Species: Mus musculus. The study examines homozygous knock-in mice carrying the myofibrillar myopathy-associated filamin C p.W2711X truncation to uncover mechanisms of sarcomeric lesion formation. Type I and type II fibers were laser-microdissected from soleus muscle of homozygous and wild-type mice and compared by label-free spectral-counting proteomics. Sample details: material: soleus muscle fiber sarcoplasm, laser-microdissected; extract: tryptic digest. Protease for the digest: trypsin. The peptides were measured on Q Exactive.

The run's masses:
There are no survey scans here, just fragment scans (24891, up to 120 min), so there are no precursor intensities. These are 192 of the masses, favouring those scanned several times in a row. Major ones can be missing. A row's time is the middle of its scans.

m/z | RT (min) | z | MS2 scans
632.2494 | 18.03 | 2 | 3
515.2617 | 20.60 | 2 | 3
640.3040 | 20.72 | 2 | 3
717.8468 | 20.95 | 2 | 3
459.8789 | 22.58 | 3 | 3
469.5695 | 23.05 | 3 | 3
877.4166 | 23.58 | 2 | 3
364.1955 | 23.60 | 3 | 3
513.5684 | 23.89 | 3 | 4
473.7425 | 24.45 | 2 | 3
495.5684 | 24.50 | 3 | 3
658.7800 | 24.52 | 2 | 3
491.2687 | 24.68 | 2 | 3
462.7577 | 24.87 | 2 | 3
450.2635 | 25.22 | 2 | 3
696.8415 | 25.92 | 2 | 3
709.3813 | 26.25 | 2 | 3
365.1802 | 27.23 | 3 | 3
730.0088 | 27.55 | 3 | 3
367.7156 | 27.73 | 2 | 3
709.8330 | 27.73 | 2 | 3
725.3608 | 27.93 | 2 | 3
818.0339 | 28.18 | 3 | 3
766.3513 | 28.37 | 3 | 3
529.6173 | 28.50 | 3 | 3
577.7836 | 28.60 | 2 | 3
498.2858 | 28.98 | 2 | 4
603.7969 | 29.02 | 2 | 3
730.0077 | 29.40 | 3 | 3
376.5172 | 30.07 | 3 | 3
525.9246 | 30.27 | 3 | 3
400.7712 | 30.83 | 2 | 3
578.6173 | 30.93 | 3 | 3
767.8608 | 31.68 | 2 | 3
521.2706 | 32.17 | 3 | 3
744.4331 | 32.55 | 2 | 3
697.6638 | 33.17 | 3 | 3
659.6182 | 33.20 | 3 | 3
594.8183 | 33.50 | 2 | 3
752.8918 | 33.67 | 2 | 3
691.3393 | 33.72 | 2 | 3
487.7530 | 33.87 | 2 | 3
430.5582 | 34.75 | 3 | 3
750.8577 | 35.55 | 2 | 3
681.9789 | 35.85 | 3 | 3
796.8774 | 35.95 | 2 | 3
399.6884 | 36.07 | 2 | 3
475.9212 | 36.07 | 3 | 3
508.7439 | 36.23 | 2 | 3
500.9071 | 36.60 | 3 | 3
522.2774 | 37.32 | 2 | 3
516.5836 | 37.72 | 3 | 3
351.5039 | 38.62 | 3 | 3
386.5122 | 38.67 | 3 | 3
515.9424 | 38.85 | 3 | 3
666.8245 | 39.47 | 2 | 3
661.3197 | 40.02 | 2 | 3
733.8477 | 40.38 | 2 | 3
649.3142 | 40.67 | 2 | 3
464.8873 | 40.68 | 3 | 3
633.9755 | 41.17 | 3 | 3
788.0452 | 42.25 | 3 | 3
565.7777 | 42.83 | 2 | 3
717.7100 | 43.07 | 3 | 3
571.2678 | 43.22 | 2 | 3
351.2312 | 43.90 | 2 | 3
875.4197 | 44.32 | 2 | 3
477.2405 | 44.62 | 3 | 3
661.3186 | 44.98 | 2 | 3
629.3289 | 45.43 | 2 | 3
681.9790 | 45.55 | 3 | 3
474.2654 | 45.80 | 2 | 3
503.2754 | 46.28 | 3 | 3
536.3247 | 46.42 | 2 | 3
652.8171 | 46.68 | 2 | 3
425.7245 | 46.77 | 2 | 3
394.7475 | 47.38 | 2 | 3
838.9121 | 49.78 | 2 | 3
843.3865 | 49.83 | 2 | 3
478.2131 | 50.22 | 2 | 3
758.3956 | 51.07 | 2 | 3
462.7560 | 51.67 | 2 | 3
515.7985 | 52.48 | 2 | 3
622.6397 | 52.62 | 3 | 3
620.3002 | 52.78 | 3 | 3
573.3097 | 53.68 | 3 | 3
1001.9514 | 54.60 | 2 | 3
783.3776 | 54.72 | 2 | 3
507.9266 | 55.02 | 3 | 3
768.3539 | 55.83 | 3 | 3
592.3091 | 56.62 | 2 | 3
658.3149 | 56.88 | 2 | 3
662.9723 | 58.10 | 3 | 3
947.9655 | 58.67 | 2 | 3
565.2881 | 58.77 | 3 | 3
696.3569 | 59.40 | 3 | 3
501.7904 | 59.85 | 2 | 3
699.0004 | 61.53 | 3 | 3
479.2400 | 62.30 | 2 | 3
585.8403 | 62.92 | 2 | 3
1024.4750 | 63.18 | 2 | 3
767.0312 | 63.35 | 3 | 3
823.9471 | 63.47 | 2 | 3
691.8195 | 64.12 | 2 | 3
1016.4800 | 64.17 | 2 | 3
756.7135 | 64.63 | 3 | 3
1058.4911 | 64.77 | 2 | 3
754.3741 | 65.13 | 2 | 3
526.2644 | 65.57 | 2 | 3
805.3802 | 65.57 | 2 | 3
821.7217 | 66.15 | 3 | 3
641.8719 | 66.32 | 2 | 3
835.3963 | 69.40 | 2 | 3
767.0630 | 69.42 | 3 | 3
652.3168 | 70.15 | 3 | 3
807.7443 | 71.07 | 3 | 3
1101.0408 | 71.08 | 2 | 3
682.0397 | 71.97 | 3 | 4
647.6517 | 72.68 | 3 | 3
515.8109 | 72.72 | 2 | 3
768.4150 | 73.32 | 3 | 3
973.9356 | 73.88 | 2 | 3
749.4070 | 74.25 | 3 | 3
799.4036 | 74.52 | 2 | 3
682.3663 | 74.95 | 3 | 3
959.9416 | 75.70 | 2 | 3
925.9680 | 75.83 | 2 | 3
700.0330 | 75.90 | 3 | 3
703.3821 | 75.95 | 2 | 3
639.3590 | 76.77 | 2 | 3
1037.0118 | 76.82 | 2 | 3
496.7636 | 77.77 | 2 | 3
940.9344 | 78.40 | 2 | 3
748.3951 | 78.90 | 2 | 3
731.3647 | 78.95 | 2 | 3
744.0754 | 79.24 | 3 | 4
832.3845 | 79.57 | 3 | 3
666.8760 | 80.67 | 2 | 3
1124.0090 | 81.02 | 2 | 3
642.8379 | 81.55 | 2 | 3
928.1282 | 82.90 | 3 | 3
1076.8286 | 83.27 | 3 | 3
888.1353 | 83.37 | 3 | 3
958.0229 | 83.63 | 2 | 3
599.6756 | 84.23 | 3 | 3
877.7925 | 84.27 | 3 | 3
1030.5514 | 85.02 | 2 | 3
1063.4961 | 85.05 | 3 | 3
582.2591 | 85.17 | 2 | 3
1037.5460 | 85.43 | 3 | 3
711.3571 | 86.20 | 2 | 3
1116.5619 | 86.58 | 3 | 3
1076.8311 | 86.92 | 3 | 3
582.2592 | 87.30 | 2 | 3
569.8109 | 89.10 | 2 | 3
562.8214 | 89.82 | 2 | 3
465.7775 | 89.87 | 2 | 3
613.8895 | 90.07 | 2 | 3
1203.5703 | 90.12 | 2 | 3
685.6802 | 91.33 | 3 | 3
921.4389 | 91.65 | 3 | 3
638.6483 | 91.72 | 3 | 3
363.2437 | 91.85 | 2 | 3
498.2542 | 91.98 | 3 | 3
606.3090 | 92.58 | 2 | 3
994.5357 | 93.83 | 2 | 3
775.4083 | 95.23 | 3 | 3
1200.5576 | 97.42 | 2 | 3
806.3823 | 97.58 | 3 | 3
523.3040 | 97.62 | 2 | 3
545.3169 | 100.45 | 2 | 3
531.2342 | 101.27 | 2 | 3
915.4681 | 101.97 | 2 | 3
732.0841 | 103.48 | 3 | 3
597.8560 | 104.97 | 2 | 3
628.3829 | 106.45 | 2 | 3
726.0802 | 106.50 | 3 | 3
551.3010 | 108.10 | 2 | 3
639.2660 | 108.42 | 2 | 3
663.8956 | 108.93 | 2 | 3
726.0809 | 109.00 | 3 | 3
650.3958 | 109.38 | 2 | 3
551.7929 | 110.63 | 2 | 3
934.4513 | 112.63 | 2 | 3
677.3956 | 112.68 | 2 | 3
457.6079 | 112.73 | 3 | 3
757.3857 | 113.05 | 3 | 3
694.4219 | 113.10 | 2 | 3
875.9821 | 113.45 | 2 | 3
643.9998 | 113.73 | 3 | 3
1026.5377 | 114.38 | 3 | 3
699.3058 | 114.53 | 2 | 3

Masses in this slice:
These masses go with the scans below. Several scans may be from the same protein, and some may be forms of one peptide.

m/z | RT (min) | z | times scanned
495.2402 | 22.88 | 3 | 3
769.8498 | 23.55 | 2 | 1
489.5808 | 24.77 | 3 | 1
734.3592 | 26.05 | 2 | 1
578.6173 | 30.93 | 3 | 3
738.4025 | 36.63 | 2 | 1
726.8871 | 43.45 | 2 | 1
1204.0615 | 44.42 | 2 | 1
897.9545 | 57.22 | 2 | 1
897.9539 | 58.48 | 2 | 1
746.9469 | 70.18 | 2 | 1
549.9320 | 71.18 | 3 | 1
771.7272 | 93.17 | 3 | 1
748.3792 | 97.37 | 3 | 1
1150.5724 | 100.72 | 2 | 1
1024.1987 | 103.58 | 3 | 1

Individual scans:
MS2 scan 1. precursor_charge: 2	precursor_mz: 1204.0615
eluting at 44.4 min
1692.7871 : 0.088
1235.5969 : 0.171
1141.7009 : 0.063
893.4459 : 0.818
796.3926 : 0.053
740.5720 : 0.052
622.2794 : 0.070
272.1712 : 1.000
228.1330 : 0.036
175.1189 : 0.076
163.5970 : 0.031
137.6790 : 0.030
Assigned peaks: 175.1189 -> y1, 228.1330 -> int NL, 272.1712 -> y2, 622.2794 -> int PPNTPD, 796.3926 -> y7, 893.4459 -> y8, 1235.5969 -> y12, 1692.7871 -> y17
Peptide call: VDGSNLEGGSQQGPSTPPNTPDPR [good]
From: Myozenin-2 (Myoz2, Q9JJW5)

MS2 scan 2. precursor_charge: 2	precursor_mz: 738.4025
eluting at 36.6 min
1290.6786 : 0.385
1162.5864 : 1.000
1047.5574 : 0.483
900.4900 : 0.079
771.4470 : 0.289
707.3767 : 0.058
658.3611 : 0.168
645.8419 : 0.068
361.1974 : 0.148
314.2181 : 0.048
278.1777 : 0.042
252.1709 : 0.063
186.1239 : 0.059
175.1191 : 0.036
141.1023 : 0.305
Assigned peaks: none
Peptide call: no confident match

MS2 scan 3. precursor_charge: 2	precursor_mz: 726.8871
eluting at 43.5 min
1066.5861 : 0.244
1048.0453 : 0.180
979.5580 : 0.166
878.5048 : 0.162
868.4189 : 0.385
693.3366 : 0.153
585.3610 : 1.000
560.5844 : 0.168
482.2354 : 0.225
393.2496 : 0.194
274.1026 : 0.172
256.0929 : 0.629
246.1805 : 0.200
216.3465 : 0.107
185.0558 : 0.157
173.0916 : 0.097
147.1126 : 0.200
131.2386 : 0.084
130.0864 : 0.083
Assigned peaks: 130.0864 -> y1-NH3, 147.1126 -> y1, 185.0558 -> b2-H2O, 246.1805 -> y2, 256.0929 -> b3-H2O, 274.1026 -> b3, 482.2354 -> int STHK[Formyl], 585.3610 -> y5, 868.4189 -> b8, 878.5048 -> y7, 979.5580 -> y8, 1066.5861 -> y9
Peptide call: DSALSTHK[Formyl]PIEVK [good]
From: Isoform 2 of LIM domain-binding protein 3 (Ldb3, Q9JKS4-2) (or a close relative)

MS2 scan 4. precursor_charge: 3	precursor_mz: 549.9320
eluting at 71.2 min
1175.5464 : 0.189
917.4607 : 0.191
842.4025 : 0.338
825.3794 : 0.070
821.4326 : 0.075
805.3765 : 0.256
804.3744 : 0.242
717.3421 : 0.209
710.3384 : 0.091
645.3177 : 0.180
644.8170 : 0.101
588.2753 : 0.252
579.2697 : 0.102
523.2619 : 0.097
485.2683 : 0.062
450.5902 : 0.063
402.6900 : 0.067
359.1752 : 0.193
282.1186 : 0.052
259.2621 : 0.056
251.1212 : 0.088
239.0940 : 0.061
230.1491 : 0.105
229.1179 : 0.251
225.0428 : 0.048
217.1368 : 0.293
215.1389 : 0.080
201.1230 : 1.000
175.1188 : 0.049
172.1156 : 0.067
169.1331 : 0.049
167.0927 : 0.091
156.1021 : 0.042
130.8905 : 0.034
Assigned peaks: 175.1188 -> y1, 201.1230 -> a2, 229.1179 -> b2, 282.1186 -> int SH[Carbamidomethyl], 359.1752 -> y5++, 402.6900 -> y6++, 523.2619 -> y4, 579.2697 -> y9-H2O++, 588.2753 -> y9++, 644.8170 -> y10++, 710.3384 -> y11++, 717.3421 -> y5, 804.3744 -> y6, 917.4607 -> y7, 1175.5464 -> y9
Peptide call: DIMIEELSH[Carbamidomethyl]FSNR [good]
From: Myozenin-2 (Myoz2, Q9JJW5)

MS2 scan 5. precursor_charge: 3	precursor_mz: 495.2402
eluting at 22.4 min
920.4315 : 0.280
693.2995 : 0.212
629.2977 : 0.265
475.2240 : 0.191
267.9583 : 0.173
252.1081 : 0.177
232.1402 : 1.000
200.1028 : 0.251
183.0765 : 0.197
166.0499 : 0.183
Assigned peaks: 183.0765 -> b2-NH3, 200.1028 -> b2, 232.1402 -> y2, 252.1081 -> int NH, 475.2240 -> y4, 629.2977 -> y6-CH4SO, 693.2995 -> y6, 920.4315 -> y8
Peptide call: AQINHNIAM[Oxidation]QN[Deamidated]GR [good]
From: Myozenin-2 (Myoz2, Q9JJW5)

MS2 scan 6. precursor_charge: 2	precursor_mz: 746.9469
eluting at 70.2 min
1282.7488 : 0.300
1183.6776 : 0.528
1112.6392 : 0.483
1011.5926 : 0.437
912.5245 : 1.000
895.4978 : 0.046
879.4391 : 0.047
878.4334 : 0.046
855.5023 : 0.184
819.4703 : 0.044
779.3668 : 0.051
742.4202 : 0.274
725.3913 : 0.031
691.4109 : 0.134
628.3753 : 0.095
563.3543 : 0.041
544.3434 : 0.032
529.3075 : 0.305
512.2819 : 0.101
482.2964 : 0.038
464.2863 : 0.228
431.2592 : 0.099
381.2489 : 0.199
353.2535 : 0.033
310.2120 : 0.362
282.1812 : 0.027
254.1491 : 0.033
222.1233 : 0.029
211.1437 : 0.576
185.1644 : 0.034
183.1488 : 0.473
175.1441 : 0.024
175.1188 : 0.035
Assigned peaks: 175.1188 -> y1, 183.1488 -> a2, 211.1437 -> b2, 310.2120 -> b3, 353.2535 -> a4, 381.2489 -> b4, 464.2863 -> b5-H2O, 482.2964 -> b5, 512.2819 -> y5-NH3, 529.3075 -> y5, 563.3543 -> b6-H2O, 628.3753 -> y6, 725.3913 -> y7-NH3, 742.4202 -> y7, 855.5023 -> y8, 895.4978 -> y9-NH3, 912.5245 -> y9, 1011.5926 -> y10, 1112.6392 -> y11, 1183.6776 -> y12, 1282.7488 -> y13
Peptide call: PLVATVGLNVPASVR [firm]
From: Cytochrome b-c1 complex subunit Rieske, mitochondrial (Uqcrfs1, Q9CR68)

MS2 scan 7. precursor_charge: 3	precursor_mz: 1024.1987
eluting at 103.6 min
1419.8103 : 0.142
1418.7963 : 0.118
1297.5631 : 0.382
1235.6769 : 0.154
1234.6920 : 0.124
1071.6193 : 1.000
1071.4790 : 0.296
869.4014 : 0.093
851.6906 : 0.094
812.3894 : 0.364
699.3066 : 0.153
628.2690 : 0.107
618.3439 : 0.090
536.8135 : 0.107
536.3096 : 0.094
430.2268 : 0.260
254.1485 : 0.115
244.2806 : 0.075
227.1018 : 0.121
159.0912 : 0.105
Assigned peaks: 159.0912 -> immonium W, 227.1018 -> int PE, 254.1485 -> int PK[Formyl], 430.2268 -> y4, 536.3096 -> y9++, 536.8135 -> y9++ 13C, 628.2690 -> b5, 699.3066 -> b6, 812.3894 -> b7, 1071.6193 -> y9, 1297.5631 -> b12, 1418.7963 -> y12, 1419.8103 -> y12 13C
Peptide call: SPWEQAIGSDPELLEALYPK[Formyl]LFKPEGK [speculative]; or SPWEQAIGSDPELLEALYPKLFK[Formyl]PEGK [speculative]
From: Myozenin-2 (Myoz2, Q9JJW5), if the peptide is right

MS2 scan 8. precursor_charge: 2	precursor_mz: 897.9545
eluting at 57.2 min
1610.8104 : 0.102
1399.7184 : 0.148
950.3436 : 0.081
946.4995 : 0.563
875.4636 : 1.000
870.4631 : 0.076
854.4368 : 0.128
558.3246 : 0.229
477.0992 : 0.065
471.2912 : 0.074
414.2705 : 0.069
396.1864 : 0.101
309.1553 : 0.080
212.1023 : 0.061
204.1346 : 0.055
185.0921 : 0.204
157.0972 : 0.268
Assigned peaks: none
Peptide call: unknown

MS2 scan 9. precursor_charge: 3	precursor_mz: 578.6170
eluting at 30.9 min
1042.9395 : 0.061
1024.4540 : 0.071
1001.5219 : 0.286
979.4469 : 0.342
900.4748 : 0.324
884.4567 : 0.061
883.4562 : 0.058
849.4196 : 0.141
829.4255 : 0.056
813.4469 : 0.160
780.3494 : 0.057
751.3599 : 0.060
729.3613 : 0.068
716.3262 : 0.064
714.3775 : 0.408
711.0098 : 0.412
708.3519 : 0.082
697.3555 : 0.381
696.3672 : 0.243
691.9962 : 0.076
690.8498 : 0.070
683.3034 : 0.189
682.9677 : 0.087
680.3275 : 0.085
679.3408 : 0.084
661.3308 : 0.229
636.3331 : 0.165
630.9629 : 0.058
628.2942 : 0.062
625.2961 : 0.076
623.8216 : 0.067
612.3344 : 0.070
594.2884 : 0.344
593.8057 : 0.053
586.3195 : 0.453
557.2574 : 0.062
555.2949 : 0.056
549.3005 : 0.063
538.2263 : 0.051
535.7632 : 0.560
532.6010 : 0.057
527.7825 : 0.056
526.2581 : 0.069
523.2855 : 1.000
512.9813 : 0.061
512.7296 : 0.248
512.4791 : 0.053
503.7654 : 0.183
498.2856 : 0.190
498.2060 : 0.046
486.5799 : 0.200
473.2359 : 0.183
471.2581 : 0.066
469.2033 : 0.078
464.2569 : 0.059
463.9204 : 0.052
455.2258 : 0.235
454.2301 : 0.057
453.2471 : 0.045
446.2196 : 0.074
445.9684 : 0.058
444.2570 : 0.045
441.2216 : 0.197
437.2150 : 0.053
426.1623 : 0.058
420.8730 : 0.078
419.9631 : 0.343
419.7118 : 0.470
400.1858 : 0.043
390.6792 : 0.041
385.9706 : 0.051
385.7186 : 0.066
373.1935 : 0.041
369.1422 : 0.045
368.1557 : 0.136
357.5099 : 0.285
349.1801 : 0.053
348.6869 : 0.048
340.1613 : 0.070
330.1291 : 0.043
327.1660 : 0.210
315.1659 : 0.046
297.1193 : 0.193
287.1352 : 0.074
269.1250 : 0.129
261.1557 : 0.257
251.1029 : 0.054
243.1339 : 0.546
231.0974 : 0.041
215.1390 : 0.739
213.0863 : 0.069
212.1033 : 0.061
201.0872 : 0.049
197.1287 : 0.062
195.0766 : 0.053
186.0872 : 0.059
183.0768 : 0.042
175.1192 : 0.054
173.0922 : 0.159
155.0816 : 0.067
Assigned peaks: none
Peptide call: not identified

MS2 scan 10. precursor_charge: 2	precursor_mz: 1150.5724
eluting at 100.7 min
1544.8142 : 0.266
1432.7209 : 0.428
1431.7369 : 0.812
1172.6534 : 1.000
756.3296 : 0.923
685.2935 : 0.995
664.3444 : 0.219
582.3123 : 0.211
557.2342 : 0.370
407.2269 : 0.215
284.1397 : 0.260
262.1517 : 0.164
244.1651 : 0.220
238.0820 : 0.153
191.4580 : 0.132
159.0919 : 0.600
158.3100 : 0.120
Assigned peaks: 159.0919 -> immonium W, 244.1651 -> y2, 284.1397 -> int PW, 407.2269 -> y3, 557.2342 -> b4, 582.3123 -> int PELLE, 685.2935 -> b5, 756.3296 -> b6, 1172.6534 -> y10, 1431.7369 -> y13, 1544.8142 -> y14
Peptide call: [Carbamidomethyl]-SPWEQAIGSDPELLEALYPK [tentative]
From: Myozenin-2 (Myoz2, Q9JJW5), if the peptide is right

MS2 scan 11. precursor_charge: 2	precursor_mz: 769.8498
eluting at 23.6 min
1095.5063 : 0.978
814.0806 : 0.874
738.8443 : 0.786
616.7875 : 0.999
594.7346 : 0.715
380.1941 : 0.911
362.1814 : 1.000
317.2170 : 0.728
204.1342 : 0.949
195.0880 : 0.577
Assigned peaks: 195.0880 -> int HG, 204.1342 -> y2, 317.2170 -> y3, 362.1814 -> b3-H2O, 380.1941 -> b3, 1095.5063 -> y11-CH4SO
Peptide call: EIHGHDVDGM[Oxidation]DLGK [tentative]
From: Myozenin-2 (Myoz2, Q9JJW5), if the peptide is right

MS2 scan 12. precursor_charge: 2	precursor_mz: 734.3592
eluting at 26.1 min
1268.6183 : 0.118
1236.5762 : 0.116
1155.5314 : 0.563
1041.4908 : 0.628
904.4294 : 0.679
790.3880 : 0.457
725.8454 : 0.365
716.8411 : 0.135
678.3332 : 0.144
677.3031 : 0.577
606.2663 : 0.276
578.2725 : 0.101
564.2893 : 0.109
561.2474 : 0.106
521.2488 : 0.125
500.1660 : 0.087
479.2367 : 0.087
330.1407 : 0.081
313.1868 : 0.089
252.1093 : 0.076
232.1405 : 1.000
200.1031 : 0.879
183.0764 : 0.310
Compared with scan 5, this peptide measures about 15.99 Da lighter. The peaks in common include scan 5's b2 and y2. Shifted by that mass: scan 5's y6 to 677.3031, y8 to 904.4294.
Assigned peaks: 183.0764 -> b2-NH3, 200.1031 -> b2, 232.1405 -> y2, 252.1093 -> int NH, 313.1868 -> b3, 330.1407 -> y3-NH3, 479.2367 -> int INHN, 521.2488 -> y9++, 564.2893 -> b5, 578.2725 -> y10++, 606.2663 -> y5, 677.3031 -> y6, 678.3332 -> b6, 725.8454 -> prec-NH3++, 790.3880 -> y7, 904.4294 -> y8, 1041.4908 -> y9, 1155.5314 -> y10, 1236.5762 -> b11, 1268.6183 -> y11
Peptide call: AQINHNIAMQN[Deamidated]GR [firm]
From: Myozenin-2 (Myoz2, Q9JJW5)

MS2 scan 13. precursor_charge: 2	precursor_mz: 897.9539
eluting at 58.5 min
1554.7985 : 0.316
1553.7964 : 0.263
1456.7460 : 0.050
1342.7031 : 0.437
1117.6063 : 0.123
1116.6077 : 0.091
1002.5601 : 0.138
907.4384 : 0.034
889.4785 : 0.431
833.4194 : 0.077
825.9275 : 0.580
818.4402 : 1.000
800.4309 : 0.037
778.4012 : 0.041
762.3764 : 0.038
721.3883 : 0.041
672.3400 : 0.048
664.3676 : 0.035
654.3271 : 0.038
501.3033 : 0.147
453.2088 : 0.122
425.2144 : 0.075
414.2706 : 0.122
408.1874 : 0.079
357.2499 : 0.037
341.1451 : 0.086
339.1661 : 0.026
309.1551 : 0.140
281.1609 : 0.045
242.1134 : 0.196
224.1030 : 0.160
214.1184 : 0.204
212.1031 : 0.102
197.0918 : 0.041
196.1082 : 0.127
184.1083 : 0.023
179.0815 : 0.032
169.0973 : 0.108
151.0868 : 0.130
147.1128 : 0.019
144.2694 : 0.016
Assigned peaks: 147.1128 -> y1, 169.0973 -> int AP, 184.1083 -> int PN-CO, 212.1031 -> int PN, 214.1184 -> a2, 224.1030 -> b2-H2O, 242.1134 -> b2, 309.1551 -> int PPN, 339.1661 -> b3, 341.1451 -> int NPE, 357.2499 -> y3, 414.2706 -> y4, 425.2144 -> a4, 453.2088 -> b4, 501.3033 -> y5, 664.3676 -> y6, 721.3883 -> y7, 800.4309 -> y8-H2O, 818.4402 -> y8, 825.9275 -> y16++, 889.4785 -> y9, 1002.5601 -> y10, 1116.6077 -> y11, 1117.6063 -> y11 13C, 1342.7031 -> y13, 1456.7460 -> y14, 1553.7964 -> y15, 1554.7985 -> y15 13C
Peptide call: [Carbamidomethyl]-SPPNPENIAPGYSGPLK [good]
From: Myozenin-2 (Myoz2, Q9JJW5)

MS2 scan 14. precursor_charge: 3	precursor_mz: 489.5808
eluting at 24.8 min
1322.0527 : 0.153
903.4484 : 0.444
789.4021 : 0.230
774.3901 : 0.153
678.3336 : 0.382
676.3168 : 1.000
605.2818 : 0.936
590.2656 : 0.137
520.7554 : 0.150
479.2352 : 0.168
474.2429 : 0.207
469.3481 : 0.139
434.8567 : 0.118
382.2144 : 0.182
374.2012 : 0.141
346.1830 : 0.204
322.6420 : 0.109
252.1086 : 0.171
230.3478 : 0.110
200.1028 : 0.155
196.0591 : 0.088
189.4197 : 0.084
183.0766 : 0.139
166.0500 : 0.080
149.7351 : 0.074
Compared with scan 12, this peptide measures about 0.98 Da lighter. Shared peaks include that scan's b2 and b6. Moved by the same mass, divided by the ion's charge: that scan's y5 to 605.2818, y6 to 676.3168, y7 to 789.4021, y8 to 903.4484, y9++ to 520.7554.
Assigned peaks: 183.0766 -> b2-NH3, 200.1028 -> b2, 252.1086 -> int NH, 346.1830 -> y3, 474.2429 -> y4, 479.2352 -> int INHN, 520.7554 -> y9++, 605.2818 -> y5, 676.3168 -> y6, 678.3336 -> b6, 774.3901 -> b7-NH3, 789.4021 -> y7, 903.4484 -> y8
Peptide call: AQINHNIAMQNGR [firm]
From: Myozenin-2 (Myoz2, Q9JJW5)

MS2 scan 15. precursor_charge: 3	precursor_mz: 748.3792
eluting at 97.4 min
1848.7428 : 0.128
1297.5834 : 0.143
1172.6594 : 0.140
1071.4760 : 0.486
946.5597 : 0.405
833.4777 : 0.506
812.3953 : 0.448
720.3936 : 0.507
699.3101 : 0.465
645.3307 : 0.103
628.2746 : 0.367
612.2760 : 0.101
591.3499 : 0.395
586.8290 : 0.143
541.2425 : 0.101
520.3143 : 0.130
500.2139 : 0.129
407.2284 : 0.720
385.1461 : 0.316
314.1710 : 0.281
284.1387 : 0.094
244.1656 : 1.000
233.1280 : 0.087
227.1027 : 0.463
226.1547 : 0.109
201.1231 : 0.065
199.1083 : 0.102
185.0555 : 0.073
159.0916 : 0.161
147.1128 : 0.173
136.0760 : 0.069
Assigned peaks: 136.0760 -> immonium Y, 147.1128 -> y1, 159.0916 -> immonium W, 199.1083 -> int PE-CO, 226.1547 -> y2-H2O, 227.1027 -> int PE, 244.1656 -> y2, 284.1387 -> int PW, 314.1710 -> int LEA, 407.2284 -> y3, 500.2139 -> b4, 520.3143 -> y4, 541.2425 -> int PWEQ, 586.8290 -> y10++, 591.3499 -> y5, 612.2760 -> int PWEQA, 628.2746 -> b5, 699.3101 -> b6, 720.3936 -> y6, 812.3953 -> b7, 833.4777 -> y7, 946.5597 -> y8, 1071.4760 -> b10, 1172.6594 -> y10
Peptide call: SPWEQAIGSDPELLEALYPK [firm]
From: Myozenin-2 (Myoz2, Q9JJW5)

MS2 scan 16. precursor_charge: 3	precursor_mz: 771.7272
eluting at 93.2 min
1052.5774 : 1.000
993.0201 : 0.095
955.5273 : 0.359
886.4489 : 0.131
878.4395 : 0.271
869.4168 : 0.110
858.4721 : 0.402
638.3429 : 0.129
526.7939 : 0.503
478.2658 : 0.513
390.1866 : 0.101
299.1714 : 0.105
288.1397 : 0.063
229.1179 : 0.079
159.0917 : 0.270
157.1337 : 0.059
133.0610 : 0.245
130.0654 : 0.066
Assigned peaks: none
Peptide call: no reliable match

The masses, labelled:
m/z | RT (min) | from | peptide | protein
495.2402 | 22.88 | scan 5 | AQINHNIAM[Oxidation]QN[Deamidated]GR | Myoz2
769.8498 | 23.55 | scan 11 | EIHGHDVDGM[Oxidation]DLGK (uncertain) | Myoz2, if the peptide is right
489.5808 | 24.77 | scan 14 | AQINHNIAMQNGR | Myoz2
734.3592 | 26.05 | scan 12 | AQINHNIAMQN[Deamidated]GR | Myoz2
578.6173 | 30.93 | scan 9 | unknown | -
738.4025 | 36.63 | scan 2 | unknown | -
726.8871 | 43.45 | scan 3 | DSALSTHK[Formyl]PIEVK | Ldb3 (or a close relative)
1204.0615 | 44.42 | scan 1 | VDGSNLEGGSQQGPSTPPNTPDPR | Myoz2
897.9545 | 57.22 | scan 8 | unknown | -
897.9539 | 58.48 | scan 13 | [Carbamidomethyl]-SPPNPENIAPGYSGPLK | Myoz2
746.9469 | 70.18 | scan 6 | PLVATVGLNVPASVR | Uqcrfs1
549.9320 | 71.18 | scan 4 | DIMIEELSH[Carbamidomethyl]FSNR | Myoz2
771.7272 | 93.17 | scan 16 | unknown | -
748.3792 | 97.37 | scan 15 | SPWEQAIGSDPELLEALYPK | Myoz2
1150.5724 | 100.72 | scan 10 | [Carbamidomethyl]-SPWEQAIGSDPELLEALYPK (only a guess) | Myoz2, if the peptide is right
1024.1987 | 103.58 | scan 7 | SPWEQAIGSDPELLEALYPK[Formyl]LFKPEGK (only a guess) | Myoz2, if the peptide is right

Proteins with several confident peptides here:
- Scans 1, 4, 5, 12, 13, 14 and 15: 5 peptides of Myozenin-2 (Myoz2, Q9JJW5). These scans cover residues 41-53, 79-132 and 150-169 of its 264 residues. Scans 7, 10 and 11 may belong here too.